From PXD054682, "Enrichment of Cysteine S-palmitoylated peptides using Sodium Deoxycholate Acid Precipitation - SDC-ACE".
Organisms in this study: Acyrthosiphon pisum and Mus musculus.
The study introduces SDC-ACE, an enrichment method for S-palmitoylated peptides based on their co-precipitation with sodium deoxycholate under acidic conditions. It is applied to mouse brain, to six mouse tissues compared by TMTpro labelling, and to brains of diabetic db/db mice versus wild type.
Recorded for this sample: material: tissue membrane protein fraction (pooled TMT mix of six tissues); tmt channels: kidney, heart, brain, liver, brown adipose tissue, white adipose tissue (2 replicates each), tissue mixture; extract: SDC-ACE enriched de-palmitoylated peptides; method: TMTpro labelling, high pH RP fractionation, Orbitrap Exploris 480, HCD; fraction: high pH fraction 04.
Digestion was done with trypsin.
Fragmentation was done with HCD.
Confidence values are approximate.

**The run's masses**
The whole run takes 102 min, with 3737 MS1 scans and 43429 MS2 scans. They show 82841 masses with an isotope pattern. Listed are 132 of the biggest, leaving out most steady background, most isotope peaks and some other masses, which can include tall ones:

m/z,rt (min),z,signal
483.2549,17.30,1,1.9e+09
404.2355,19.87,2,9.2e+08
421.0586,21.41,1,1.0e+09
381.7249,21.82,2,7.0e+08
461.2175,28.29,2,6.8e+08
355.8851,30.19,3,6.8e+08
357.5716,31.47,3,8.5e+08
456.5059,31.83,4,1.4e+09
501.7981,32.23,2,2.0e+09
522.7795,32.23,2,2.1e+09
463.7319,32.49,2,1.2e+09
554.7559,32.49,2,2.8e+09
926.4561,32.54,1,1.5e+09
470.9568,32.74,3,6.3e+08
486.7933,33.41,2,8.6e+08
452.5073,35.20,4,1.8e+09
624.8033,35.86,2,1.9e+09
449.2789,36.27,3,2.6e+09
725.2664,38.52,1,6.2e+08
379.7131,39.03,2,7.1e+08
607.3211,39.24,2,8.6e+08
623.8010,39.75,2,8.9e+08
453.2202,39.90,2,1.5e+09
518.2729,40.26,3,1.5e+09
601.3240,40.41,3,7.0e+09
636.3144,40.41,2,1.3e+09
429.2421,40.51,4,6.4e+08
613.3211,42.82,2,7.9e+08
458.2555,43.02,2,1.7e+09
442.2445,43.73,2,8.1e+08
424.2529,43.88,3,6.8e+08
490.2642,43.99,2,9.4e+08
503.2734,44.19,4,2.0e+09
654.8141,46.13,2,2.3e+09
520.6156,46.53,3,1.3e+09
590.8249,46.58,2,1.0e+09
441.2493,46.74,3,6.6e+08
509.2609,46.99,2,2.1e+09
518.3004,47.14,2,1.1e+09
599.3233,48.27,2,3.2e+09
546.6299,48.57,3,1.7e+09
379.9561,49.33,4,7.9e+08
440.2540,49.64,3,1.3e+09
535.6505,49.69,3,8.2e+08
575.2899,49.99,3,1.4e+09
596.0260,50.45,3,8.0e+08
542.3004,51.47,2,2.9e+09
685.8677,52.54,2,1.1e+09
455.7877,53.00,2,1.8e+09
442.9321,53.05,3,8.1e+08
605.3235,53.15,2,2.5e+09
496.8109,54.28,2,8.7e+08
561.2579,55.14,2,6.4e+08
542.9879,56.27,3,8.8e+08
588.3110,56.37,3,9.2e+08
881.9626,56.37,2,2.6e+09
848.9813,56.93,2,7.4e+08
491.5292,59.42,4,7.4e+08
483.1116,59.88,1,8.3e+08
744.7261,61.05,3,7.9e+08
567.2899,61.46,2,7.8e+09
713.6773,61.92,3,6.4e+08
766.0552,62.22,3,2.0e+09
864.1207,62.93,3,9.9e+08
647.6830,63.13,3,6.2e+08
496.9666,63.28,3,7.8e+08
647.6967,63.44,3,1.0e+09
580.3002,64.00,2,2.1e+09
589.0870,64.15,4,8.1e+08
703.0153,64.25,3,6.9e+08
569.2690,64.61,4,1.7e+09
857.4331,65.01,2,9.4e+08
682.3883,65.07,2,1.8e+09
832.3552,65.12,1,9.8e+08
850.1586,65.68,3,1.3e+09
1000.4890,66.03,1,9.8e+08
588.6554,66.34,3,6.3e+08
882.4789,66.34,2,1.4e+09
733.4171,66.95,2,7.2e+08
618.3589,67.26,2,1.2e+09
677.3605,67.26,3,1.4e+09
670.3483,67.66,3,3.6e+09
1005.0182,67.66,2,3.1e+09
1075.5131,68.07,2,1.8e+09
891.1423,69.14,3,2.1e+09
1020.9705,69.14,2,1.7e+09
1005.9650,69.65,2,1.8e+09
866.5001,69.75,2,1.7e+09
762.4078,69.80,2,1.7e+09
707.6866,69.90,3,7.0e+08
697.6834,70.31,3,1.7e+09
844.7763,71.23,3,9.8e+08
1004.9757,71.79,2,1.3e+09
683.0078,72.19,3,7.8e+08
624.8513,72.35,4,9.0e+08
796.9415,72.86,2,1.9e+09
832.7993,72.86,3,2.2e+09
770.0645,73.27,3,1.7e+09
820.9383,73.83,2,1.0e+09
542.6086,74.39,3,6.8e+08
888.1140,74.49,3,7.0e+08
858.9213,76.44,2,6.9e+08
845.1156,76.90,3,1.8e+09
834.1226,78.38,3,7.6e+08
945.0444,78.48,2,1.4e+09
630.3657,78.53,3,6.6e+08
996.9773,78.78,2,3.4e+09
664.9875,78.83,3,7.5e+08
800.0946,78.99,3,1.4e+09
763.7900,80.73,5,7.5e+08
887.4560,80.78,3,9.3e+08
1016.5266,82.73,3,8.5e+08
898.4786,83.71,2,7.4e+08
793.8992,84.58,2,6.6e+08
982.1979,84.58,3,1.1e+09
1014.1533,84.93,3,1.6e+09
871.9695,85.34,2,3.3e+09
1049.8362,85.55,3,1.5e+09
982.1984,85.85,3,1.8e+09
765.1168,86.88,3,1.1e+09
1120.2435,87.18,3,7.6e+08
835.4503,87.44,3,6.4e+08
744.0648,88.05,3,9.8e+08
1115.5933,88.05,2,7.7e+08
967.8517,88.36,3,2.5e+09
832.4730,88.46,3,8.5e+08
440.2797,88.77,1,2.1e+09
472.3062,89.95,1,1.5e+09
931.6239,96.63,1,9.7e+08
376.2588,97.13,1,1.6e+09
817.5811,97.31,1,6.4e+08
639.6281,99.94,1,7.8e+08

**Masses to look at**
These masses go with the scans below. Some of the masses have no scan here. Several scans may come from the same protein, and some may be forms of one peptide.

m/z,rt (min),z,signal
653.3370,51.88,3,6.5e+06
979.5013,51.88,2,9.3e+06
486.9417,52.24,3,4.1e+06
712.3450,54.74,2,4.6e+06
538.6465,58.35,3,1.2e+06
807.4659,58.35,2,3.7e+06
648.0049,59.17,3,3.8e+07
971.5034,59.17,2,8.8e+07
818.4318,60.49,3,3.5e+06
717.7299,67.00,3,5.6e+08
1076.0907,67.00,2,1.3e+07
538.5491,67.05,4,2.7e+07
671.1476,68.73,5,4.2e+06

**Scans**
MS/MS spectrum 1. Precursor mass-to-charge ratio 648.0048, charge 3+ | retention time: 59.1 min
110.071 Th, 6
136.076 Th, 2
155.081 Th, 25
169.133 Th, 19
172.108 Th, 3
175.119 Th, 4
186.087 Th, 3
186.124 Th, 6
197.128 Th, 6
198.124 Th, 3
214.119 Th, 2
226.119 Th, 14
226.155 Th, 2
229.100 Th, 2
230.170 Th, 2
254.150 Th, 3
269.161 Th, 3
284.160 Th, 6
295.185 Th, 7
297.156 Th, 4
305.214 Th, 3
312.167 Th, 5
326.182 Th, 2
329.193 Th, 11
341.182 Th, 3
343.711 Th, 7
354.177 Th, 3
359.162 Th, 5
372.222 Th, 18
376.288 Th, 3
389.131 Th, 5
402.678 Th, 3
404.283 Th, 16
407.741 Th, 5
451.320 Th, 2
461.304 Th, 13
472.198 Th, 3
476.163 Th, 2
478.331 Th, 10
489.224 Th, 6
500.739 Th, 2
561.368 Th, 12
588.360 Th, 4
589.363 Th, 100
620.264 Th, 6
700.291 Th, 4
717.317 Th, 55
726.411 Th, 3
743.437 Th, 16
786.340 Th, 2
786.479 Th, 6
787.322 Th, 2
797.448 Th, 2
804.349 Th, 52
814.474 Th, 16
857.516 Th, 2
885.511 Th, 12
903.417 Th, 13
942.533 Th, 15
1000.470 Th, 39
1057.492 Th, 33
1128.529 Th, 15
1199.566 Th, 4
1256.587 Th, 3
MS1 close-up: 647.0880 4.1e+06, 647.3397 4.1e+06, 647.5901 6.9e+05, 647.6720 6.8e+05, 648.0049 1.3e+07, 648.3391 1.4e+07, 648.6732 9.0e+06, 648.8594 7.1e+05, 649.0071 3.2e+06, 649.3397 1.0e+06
Peak identities: y1 +R (175.119); y3 +PG (329.193); y4 +C[Carbamidomethyl] (489.224); y5 +M (620.264); y6 +P (717.317); y6(2+) (359.162); y7 +S (804.349); y7(2+) (402.678); y8 +V (903.417); y9 +P (1000.470); y9(2+) (500.739); y10 +G (1057.492); y11 +A (1128.529); y12 +A (1199.566); y13 +G (1256.587); b1 +[TMTpro]-V (404.283); b2 +G (461.304); b3 +Q (589.363); b5 +PG (743.437); b6 +A (814.474); b7 +A (885.511); b8 +G (942.533); y3-NH3 (312.167); y4-NH3 (472.198); y6-NH3 (700.291); y7-H2O (786.340); y7-NH3 (787.322); b5-NH3 (726.411); b6-NH3 (797.448); a1 (376.288); a3 (561.368); a6 (786.479); a7 (857.516); int. PG (155.081); int. PV-CO (169.133); int. GQ (186.087); int. PV (197.128); int. QP-CO (198.124); int. QP (226.119); int. PM (229.100); int. GPV (254.150); int. PVS (284.160); int. PGAA (297.156); int. GPVS (341.182); int. QPGA (354.177); int. PMC[Carbamidomethyl] (389.131); int. SPMC[Carbamidomethyl] (476.163); cleaved tag (305.214)
Peptide matches:
1) [TMTpro]-VGQPGAAGPVSPMC[Carbamidomethyl]PGR (secure, 99%)
Protein: Alpha-2-HS-glycoprotein (Ahsg, P29699)

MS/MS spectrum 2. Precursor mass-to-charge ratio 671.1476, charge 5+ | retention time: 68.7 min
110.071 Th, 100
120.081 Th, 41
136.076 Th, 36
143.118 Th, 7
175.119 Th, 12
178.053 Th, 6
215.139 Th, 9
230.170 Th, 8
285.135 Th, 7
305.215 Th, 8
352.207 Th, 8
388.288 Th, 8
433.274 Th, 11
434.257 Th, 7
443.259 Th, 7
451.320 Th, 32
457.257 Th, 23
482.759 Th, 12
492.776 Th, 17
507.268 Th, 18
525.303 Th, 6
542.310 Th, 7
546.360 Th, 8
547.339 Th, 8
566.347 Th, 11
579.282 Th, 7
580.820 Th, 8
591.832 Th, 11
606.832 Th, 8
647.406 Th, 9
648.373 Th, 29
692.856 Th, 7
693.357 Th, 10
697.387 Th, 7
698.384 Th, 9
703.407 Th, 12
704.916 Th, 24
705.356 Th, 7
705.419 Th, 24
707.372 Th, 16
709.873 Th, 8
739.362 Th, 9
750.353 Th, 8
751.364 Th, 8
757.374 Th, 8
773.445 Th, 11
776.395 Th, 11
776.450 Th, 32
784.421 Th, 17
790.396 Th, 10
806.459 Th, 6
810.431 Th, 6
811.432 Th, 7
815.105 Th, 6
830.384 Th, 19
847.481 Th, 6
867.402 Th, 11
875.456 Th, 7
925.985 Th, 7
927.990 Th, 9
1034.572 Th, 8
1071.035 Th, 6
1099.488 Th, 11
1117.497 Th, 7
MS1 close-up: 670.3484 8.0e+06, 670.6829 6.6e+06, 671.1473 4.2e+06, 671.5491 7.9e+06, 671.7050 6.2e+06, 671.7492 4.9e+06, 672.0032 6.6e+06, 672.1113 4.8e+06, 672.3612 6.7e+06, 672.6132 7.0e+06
Peak identities: y1 +R (175.119); y4 +GQF (507.268); y6 +QD (750.353); y7(2+) +K[TMTpro] (591.832); y8(2+) +L (648.373); y9(2+) +I (704.916); y10(2+) +H (773.445); b1 +[TMTpro]-Q (433.274); b2 +L (546.360); b3 +T (647.406); b4 +E (776.450); b5(2+) +H (457.257); b6(2+) +A (492.776); b7(2+) +V (542.310); b8(2+) +E (606.832); b10(2+) +GD (692.856); b12(2+) +C[Carbamidomethyl]D (830.384); int. LT (215.139); int. FH (285.135); imm H (110.071); imm F (120.081); cleaved tag (305.215); b10(2+) iso1 (693.357); y9(2+) iso1 (705.419)
Peptide matches:
1) [TMTpro]-QLTEHAVEGDC[Carbamidomethyl]DFHILK[TMTpro]QDGQFR (secure, 99%)
Protein: Alpha-2-HS-glycoprotein (Ahsg, P29699)

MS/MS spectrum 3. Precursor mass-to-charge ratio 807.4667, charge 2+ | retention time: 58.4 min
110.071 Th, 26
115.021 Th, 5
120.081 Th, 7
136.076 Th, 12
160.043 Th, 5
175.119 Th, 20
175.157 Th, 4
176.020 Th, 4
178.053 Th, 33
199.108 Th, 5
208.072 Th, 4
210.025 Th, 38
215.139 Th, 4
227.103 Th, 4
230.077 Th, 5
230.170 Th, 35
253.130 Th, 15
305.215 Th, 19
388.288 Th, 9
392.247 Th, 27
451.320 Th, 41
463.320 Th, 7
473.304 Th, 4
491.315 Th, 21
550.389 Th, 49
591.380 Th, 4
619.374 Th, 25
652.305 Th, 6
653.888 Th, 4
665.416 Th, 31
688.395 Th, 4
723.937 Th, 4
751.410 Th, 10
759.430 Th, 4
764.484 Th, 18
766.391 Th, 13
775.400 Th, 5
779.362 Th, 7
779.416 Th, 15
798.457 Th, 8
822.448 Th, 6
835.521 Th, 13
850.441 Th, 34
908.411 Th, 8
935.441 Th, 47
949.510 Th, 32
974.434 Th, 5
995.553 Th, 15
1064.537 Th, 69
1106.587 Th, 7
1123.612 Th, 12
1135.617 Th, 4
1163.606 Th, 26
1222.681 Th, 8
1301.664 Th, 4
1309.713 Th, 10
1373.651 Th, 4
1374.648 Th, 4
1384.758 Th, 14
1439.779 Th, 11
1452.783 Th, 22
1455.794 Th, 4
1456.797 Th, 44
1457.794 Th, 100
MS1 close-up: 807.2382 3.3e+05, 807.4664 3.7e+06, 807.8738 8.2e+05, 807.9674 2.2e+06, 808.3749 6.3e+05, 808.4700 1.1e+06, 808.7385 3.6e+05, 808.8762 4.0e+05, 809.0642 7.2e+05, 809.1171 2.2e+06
Peak identities: y1 +K[TMTpro] (451.320); y2 +V (550.389); y3 +D (665.416); y4 +V (764.484); y5 +A (835.521); y6 +C[Carbamidomethyl] (995.553); y7 +Q (1123.612); y8 +V (1222.681); b1 +[TMTpro]-S (392.247); b2 +V (491.315); b3 +Q (619.374); b5 +C[Carbamidomethyl]A (850.441); b6 +V (949.510); b7 +D (1064.537); b8 +V (1163.606); y7-NH3 (1106.587); b2-H2O (473.304); a2 (463.320); a3 (591.380); a5 (822.448); a8 (1135.617); p-H2O(2+) (798.457); cleaved tag (305.215)
Peptide matches:
1) [TMTpro]-SVQC[Carbamidomethyl]AVDVK[TMTpro] (secure, 99%)
Protein: Catalase (Cat, P24270)

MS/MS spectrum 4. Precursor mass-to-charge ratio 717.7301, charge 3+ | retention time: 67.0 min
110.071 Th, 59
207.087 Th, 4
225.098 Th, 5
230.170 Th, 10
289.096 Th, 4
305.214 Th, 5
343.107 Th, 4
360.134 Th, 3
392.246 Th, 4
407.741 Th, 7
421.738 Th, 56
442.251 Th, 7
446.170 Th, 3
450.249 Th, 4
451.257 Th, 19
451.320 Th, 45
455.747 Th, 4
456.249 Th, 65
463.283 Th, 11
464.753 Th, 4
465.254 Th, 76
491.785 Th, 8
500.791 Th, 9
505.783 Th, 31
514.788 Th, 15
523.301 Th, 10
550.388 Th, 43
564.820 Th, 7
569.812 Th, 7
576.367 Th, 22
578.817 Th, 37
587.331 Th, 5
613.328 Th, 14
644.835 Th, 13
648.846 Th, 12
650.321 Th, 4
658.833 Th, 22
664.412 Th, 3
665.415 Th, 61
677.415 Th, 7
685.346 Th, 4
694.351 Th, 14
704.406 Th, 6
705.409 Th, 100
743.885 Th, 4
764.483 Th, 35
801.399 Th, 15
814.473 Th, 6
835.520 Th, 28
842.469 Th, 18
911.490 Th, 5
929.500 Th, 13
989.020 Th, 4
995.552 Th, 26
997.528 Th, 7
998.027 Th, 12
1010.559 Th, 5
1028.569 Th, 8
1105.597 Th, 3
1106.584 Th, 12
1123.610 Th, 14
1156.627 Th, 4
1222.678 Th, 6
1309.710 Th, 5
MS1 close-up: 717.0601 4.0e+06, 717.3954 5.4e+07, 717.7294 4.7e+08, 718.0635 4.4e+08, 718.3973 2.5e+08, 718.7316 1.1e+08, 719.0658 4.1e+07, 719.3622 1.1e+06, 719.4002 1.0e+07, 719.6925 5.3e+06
Compared with scan 3, this peptide measures about 537.25 Da heavier. The peaks in common include that scan's y1, y2, y3, y4, y5, y6, y7 and y8. Shifted by that mass: scan 3's b2 to 1028.569 (b7 here), b3 to 1156.627 (b8 here).
Peak identities: y1 +K[TMTpro] (451.320); y2 +V (550.388); y3 +D (665.415); y4 +V (764.483); y5 +A (835.520); y6 +C[Carbamidomethyl] (995.552); y7 +Q (1123.610); y8 +V (1222.678); y9 +S (1309.710); b1 +[TMTpro]-S (392.246); b2 +A (463.283); b3 +L (576.367); b4 +E (705.409); b5 +H (842.469); b5(2+) (421.738); b6 +S (929.500); b6(2+) (465.254); b7 +V (1028.569); b7(2+) (514.788); b8 +Q (1156.627); b8(2+) (578.817); b9(2+) +C[Carbamidomethyl] (658.833); b10(2+) +A (694.351); b11(2+) +V (743.885); b12(2+) +D (801.399); y7-H2O (1105.597); y7-NH3 (1106.584); b6-H2O (911.490); b6-H2O(2+) (456.249); b7-H2O (1010.559); b7-H2O(2+) (505.783); b8-H2O(2+) (569.812); b9-NH3(2+) (650.321); b10-H2O(2+) (685.346); a4 (677.415); a5 (814.473); int. HS-H2O (207.087); int. HS (225.098); int. QC[Carbamidomethyl] (289.096); int. QC[Carbamidomethyl]A (360.134); int. C[Carbamidomethyl]AVD (446.170); imm H (110.071); cleaved tag (305.214)
Peptide matches:
1) [TMTpro]-SALEHSVQC[Carbamidomethyl]AVDVK[TMTpro] (secure, 99%)
Protein: Catalase (Cat, P24270)

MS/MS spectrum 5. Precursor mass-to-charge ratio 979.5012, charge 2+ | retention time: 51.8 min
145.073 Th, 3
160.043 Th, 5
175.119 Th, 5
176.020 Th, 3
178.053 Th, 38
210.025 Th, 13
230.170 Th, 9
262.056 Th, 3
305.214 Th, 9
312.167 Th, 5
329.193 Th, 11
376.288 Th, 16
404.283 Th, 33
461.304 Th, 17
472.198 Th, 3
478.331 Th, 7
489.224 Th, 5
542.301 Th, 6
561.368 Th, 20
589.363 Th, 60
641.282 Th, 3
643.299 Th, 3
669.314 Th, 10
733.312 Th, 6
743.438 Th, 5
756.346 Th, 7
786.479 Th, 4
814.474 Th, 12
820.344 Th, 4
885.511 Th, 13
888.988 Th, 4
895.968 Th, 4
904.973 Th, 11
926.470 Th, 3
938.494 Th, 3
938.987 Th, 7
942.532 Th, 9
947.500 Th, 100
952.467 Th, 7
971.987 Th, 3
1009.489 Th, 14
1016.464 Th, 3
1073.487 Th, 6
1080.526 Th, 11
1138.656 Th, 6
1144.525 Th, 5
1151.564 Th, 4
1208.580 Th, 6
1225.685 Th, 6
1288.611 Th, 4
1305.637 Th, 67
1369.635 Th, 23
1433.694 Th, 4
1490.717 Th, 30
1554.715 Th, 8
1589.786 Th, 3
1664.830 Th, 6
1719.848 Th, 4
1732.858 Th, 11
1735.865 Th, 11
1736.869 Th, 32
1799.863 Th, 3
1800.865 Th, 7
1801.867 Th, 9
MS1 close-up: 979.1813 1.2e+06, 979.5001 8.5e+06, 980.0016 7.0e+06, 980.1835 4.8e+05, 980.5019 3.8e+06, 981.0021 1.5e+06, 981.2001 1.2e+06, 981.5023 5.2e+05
Relative to scan 1, the neutral mass is about 16.00 Da heavier. The peaks in common include scan 1's b3, b5, b6, b7, b8, y1, y3 and y4. Moved by the same mass: scan 1's y6 to 733.312, y7 to 820.344, y9 to 1016.464, y10 to 1073.487, y11 to 1144.525.
Peak identities: y1 +R (175.119); y3 +PG (329.193); y4 +C[Carbamidomethyl] (489.224); y6 +PM[Oxidation] (733.312); y7 +S (820.344); y9 +PV (1016.464); y10 +G (1073.487); y11 +A (1144.525); y14 +PGA (1369.635); y16 +GQ (1554.715); b1 +[TMTpro]-V (404.283); b2 +G (461.304); b3 +Q (589.363); b5 +PG (743.438); b6 +A (814.474); b7 +A (885.511); b8 +G (942.532); b10 +PV (1138.656); b11 +S (1225.685); y3-NH3 (312.167); y4-NH3 (472.198); y6-CH4SO (669.314); y7-CH4SO (756.346); y9-CH4SO (952.467); y10-CH4SO (1009.489); y11-CH4SO (1080.526); y12-CH4SO (1151.564); y13-CH4SO (1208.580); y14-CH4SO (1305.637); y15-CH4SO (1433.694); y16-CH4SO (1490.717); a1 (376.288); a3 (561.368); a6 (786.479); p-CH4SO(2+) (947.500); cleaved tag (305.214)
Peptide matches:
1) [TMTpro]-VGQPGAAGPVSPM[Oxidation]C[Carbamidomethyl]PGR (secure, 99%)
Protein: Alpha-2-HS-glycoprotein (Ahsg, P29699)

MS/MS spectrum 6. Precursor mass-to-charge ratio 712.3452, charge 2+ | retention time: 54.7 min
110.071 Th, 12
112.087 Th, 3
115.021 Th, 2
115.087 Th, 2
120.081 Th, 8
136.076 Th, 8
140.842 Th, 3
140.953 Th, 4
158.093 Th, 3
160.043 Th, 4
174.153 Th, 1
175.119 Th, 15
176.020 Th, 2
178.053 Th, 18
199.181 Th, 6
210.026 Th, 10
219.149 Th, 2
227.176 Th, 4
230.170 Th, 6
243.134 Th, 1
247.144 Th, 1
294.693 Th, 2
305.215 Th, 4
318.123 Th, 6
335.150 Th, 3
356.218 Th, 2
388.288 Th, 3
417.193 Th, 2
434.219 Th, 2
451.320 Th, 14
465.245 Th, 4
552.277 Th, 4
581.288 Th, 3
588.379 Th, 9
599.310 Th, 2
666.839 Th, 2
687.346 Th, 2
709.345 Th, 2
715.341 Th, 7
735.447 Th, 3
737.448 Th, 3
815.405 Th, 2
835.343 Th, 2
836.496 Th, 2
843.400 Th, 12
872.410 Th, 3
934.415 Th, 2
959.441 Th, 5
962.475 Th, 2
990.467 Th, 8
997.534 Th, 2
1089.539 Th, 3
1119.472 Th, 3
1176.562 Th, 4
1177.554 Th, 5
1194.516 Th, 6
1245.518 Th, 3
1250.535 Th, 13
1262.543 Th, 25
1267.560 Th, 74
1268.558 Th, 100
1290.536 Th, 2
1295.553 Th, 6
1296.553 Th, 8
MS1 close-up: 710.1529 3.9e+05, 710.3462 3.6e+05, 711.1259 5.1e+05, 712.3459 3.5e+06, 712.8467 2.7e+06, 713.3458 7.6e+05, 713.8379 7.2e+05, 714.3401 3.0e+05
Peak identities: y1 +R (175.119); y2 +C[Carbamidomethyl] (335.150); y3 +V (434.219); y4 +F (581.288); y5 +Q (709.345); y6 +Y (872.410); y7 +S (959.441); b1 +[TMTpro]-C[Carbamidomethyl] (465.245); b2 +S (552.277); b3 +Y (715.341); b4 +Q (843.400); b5 +F (990.467); b6 +V (1089.539); y1-NH3 (158.093); y2-NH3 (318.123); y3-NH3 (417.193); a3 (687.346); a4 (815.405); a5 (962.475); imm R-NH3 (112.087); imm F (120.081); imm Y (136.076); cleaved tag (305.215)
Peptide matches:
1) [TMTpro]-C[Carbamidomethyl]SYQFVC[Carbamidomethyl]R (secure, 99%)
Protein: Adenylate cyclase type 1 (Adcy1, O88444)

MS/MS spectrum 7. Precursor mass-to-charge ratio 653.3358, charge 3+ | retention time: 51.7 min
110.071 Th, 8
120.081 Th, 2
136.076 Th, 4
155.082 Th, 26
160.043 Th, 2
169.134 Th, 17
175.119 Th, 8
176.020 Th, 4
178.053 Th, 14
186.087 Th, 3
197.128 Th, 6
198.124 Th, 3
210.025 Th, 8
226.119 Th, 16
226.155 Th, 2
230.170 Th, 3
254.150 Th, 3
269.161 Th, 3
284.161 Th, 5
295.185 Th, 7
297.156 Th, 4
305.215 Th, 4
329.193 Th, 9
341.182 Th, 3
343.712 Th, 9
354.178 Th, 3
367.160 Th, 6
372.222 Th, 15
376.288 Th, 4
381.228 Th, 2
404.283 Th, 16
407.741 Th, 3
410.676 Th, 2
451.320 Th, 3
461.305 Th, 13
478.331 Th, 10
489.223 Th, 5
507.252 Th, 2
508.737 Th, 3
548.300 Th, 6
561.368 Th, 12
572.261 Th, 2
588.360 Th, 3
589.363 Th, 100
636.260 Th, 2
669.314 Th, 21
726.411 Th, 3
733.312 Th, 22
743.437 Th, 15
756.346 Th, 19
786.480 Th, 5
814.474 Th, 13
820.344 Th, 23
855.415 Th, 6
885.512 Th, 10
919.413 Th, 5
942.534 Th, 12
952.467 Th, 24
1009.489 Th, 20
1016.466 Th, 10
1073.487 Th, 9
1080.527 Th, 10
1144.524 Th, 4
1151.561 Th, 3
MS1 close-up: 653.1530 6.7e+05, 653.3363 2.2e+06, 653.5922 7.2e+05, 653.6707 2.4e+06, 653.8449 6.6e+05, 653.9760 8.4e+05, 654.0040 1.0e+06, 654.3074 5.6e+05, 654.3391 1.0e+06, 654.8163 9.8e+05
Same neutral mass as scan 5, in a different charge state and at about the same time. The peaks in common include that scan's y1, y3, y4, y6, y7, y9, y10 and y11.
Peak identities: y1 +R (175.119); y3 +PG (329.193); y4 +C[Carbamidomethyl] (489.223); y5 +M[Oxidation] (636.260); y6 +P (733.312); y6(2+) (367.160); y7 +S (820.344); y7(2+) (410.676); y8 +V (919.413); y9 +P (1016.466); y9(2+) (508.737); y10 +G (1073.487); y11 +A (1144.524); b1 +[TMTpro]-V (404.283); b2 +G (461.305); b3 +Q (589.363); b5 +PG (743.437); b6 +A (814.474); b7 +A (885.512); b8 +G (942.534); y5-CH4SO (572.261); y6-CH4SO (669.314); y7-CH4SO (756.346); y8-CH4SO (855.415); y9-CH4SO (952.467); y10-CH4SO (1009.489); y11-CH4SO (1080.527); y12-CH4SO (1151.561); b5-NH3 (726.411); a1 (376.288); a3 (561.368); a6 (786.480); int. PG (155.082); int. PV-CO (169.134); int. GQ (186.087); int. PV (197.128); int. QP-CO (198.124); int. QP (226.119); int. GPV (254.150); int. PVS (284.161); int. PGAA (297.156); int. GPVS (341.182); int. QPGA (354.178); cleaved tag (305.215)
Peptide matches:
1) [TMTpro]-VGQPGAAGPVSPM[Oxidation]C[Carbamidomethyl]PGR (secure, 99%)
Protein: Alpha-2-HS-glycoprotein (Ahsg, P29699)

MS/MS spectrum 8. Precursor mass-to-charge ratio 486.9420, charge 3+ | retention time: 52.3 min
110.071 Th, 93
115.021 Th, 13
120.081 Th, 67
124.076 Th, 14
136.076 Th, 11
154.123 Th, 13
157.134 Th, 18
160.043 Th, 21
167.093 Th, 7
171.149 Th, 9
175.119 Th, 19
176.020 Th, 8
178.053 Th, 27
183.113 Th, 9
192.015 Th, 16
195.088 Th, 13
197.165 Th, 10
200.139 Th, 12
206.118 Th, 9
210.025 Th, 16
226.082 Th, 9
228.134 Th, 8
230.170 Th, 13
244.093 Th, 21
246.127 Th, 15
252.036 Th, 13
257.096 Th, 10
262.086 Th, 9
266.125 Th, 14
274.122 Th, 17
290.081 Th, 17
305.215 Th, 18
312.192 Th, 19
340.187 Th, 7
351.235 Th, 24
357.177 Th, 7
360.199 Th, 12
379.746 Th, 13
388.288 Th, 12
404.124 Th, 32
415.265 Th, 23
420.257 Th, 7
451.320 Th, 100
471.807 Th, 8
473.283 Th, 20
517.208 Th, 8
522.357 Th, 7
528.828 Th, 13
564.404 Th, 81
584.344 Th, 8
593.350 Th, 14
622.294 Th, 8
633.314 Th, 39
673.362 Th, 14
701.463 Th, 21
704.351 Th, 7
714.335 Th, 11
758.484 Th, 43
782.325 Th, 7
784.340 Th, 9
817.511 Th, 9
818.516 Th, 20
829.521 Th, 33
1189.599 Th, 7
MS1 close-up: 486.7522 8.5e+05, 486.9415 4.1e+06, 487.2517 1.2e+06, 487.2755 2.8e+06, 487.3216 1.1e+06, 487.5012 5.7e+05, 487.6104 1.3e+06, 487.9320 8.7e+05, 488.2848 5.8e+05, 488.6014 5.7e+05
Peak identities: y1 +K[TMTpro] (451.320); y2 +L (564.404); y3 +H (701.463); y3(2+) (351.235); y4 +G (758.484); y4(2+) (379.746); y5 +A (829.521); y5(2+) (415.265); y6(2+) +I (471.807); y7(2+) +N (528.828); y8(2+) +E (593.350); y9(2+) +C[Carbamidomethyl] (673.362); b2 +LC[Carbamidomethyl] (274.122); b4 +EN (517.208); y8-H2O(2+) (584.344); a2 (246.127); int. GH-CO (167.093); int. GH (195.088); int. NI-CO (200.139); int. EN-H2O (226.082); int. NI (228.134); int. EN (244.093); int. C[Carbamidomethyl]E-CO (262.086); int. AGH (266.125); int. C[Carbamidomethyl]E (290.081); int. ENI (357.177); int. C[Carbamidomethyl]EN (404.124); imm H (110.071); cleaved tag (305.215)
Peptide matches:
1) LC[Carbamidomethyl]ENIAGHLK[TMTpro] (secure, 99%)
Protein: Catalase (Cat, P24270)

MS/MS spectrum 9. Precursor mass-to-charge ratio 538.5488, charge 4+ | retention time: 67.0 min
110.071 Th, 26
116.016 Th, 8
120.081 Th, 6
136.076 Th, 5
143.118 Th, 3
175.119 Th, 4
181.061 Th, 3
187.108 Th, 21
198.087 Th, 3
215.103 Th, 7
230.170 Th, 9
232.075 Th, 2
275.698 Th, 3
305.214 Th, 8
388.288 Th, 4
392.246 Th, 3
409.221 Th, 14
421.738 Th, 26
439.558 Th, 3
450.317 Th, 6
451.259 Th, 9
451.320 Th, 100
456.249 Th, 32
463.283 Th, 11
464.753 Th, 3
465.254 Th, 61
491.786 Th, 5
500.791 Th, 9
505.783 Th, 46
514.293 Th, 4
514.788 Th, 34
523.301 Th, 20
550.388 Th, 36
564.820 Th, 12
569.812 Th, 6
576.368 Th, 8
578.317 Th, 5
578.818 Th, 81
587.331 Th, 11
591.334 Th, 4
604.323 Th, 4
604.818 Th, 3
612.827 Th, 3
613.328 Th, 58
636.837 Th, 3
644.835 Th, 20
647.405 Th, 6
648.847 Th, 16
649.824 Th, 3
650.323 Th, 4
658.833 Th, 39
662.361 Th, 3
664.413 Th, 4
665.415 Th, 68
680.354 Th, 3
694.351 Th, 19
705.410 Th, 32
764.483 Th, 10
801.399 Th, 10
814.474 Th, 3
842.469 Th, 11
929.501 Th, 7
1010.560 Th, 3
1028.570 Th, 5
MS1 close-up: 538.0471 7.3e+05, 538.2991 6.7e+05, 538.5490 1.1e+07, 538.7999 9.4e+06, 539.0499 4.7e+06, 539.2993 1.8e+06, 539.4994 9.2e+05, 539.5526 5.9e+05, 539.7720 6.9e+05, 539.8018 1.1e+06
The same neutral mass as scan 4, at another charge and at about the same time. Recurring here: that scan's b8(2+), b9(2+), b10(2+), b12(2+), y1, y2, y3 and y4.
Peak identities: y1 +K[TMTpro] (451.320); y2 +V (550.388); y2(2+) (275.698); y3 +D (665.415); y4 +V (764.483); b1 +[TMTpro]-S (392.246); b2 +A (463.283); b3 +L (576.368); b4 +E (705.410); b5 +H (842.469); b5(2+) (421.738); b6 +S (929.501); b6(2+) (465.254); b7 +V (1028.570); b7(2+) (514.788); b8(2+) +Q (578.818); b9(2+) +C[Carbamidomethyl] (658.833); b10(2+) +A (694.351); b12(2+) +VD (801.399); y3-H2O (647.405); b6-H2O(2+) (456.249); b7-H2O (1010.560); b7-H2O(2+) (505.783); b8-H2O(2+) (569.812); b9-H2O(2+) (649.824); b9-NH3(2+) (650.323); a5 (814.474); int. SV (187.108); int. VD (215.103); int. C[Carbamidomethyl]A (232.075); imm H (110.071); cleaved tag (305.214)
Peptide matches:
1) [TMTpro]-SALEHSVQC[Carbamidomethyl]AVDVK[TMTpro] (secure, 99%)
Protein: Catalase (Cat, P24270)

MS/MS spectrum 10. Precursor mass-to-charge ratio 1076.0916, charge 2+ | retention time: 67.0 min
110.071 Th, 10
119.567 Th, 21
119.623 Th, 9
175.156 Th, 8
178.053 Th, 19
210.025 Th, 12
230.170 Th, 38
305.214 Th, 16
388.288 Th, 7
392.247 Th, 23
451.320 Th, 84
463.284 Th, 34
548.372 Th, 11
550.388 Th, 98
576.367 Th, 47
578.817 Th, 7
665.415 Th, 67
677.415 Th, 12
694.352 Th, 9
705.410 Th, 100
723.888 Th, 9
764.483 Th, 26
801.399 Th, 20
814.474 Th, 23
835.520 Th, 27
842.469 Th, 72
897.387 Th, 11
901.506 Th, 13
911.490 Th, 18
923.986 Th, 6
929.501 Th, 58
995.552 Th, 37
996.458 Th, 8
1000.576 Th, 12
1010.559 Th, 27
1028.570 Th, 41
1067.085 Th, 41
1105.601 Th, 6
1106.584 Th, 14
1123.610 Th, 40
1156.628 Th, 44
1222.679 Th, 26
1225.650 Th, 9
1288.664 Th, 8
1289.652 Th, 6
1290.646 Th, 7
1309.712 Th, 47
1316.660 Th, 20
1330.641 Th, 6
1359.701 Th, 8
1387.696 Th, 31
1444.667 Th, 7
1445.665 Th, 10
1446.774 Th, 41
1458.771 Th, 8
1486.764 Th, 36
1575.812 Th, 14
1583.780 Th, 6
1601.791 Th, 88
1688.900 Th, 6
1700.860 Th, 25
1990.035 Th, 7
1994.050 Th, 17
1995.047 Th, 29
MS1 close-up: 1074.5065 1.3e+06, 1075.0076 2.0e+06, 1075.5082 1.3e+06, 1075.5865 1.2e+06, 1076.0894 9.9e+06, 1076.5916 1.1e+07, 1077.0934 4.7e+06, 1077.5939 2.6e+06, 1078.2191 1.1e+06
The same neutral mass as scan 4, in a different charge state and at about the same time. Shared peaks include that scan's y2, y3, y4, y5, y6, y7, y8 and y9.
Peak identities: y1 +K[TMTpro] (451.320); y2 +V (550.388); y3 +D (665.415); y4 +V (764.483); y5 +A (835.520); y6 +C[Carbamidomethyl] (995.552); y7 +Q (1123.610); y8 +V (1222.679); y9 +S (1309.712); y10 +H (1446.774); y10(2+) (723.888); y11 +E (1575.812); y12 +L (1688.900); b1 +[TMTpro]-S (392.247); b2 +A (463.284); b3 +L (576.367); b4 +E (705.410); b5 +H (842.469); b6 +S (929.501); b7 +V (1028.570); b8 +Q (1156.628); b8(2+) (578.817); b9 +C[Carbamidomethyl] (1316.660); b10 +A (1387.696); b10(2+) (694.352); b11 +V (1486.764); b12 +D (1601.791); b12(2+) (801.399); b13 +V (1700.860); y7-H2O (1105.601); y7-NH3 (1106.584); b6-H2O (911.490); b7-H2O (1010.559); b12-H2O (1583.780); a3 (548.372); a4 (677.415); a5 (814.474); a6 (901.506); a7 (1000.576); a9 (1288.664); a10 (1359.701); a11 (1458.771); p-H2O(2+) (1067.085); imm H (110.071); cleaved tag (305.214)
Peptide matches:
1) [TMTpro]-SALEHSVQC[Carbamidomethyl]AVDVK[TMTpro] (secure, 99%)
Protein: Catalase (Cat, P24270)

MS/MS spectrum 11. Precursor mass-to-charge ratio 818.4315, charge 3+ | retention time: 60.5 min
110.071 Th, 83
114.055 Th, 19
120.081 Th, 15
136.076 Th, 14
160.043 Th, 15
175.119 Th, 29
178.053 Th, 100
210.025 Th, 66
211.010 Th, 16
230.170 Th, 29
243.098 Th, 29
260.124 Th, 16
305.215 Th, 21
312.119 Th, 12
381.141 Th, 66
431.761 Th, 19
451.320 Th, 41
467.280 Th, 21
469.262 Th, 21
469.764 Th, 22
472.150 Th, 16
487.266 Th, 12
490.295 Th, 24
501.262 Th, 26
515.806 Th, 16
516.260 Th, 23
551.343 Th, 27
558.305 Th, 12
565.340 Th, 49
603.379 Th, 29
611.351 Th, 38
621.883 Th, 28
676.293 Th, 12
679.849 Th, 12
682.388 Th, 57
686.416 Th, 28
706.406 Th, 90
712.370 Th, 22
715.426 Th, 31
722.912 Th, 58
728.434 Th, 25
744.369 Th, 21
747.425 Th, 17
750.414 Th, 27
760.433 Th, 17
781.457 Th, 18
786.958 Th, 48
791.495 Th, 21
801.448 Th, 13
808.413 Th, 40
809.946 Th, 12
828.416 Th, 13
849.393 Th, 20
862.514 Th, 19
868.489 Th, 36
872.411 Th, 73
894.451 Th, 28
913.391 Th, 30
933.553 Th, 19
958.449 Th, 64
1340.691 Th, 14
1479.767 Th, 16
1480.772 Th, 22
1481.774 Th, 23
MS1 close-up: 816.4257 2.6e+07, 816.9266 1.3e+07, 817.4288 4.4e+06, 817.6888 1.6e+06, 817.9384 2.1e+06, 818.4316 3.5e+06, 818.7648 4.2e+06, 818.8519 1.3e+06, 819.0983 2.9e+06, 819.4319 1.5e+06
Peak identities: y1 +K[TMTpro] (451.320); y2 +C[Carbamidomethyl] (611.351); y3 +A (682.388); y4 +V (781.457); y5 +S (868.489); b2 +[TMTpro]-AN (490.295); b3 +L (603.379); b4 +M[Oxidation] (750.414); b6(2+) +HN (501.262); b4-CH4SO (686.416); imm H (110.071); cleaved tag (305.215)
Peptide matches:
1) [TMTpro]-ANLM[Oxidation]HNLGGEEVSVAC[Carbamidomethyl]K[TMTpro] (secure, 99%)
Protein: Alpha-2-HS-glycoprotein (Ahsg, P29699)

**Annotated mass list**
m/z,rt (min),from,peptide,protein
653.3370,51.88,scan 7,[TMTpro]-VGQPGAAGPVSPM[Oxidation]C[Carbamidomethyl]PGR,Ahsg
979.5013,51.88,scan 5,[TMTpro]-VGQPGAAGPVSPM[Oxidation]C[Carbamidomethyl]PGR,Ahsg
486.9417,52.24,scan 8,LC[Carbamidomethyl]ENIAGHLK[TMTpro],Cat
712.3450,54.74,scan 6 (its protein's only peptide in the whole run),[TMTpro]-C[Carbamidomethyl]SYQFVC[Carbamidomethyl]R,Adcy1 (rests on one peptide)
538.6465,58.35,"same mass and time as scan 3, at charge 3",[TMTpro]-SVQC[Carbamidomethyl]AVDVK[TMTpro],Cat
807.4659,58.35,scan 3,[TMTpro]-SVQC[Carbamidomethyl]AVDVK[TMTpro],Cat
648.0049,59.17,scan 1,[TMTpro]-VGQPGAAGPVSPMC[Carbamidomethyl]PGR,Ahsg
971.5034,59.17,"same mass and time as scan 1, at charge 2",[TMTpro]-VGQPGAAGPVSPMC[Carbamidomethyl]PGR,Ahsg
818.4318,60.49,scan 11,[TMTpro]-ANLM[Oxidation]HNLGGEEVSVAC[Carbamidomethyl]K[TMTpro],Ahsg
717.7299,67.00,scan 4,[TMTpro]-SALEHSVQC[Carbamidomethyl]AVDVK[TMTpro],Cat
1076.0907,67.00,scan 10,[TMTpro]-SALEHSVQC[Carbamidomethyl]AVDVK[TMTpro],Cat
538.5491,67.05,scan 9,[TMTpro]-SALEHSVQC[Carbamidomethyl]AVDVK[TMTpro],Cat
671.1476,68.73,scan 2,[TMTpro]-QLTEHAVEGDC[Carbamidomethyl]DFHILK[TMTpro]QDGQFR,Ahsg

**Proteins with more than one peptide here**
- Scans 1, 2, 5, 7 and 11: 3 peptides of Alpha-2-HS-glycoprotein (Ahsg, P29699). These scans cover residues 104-126, 232-248 and 323-339 of its 345 residues.
- Scans 3, 4, 8, 9 and 10: 3 peptides of Catalase (Cat, P24270). These scans cover residues 417-430 and 459-468 of its 527 residues.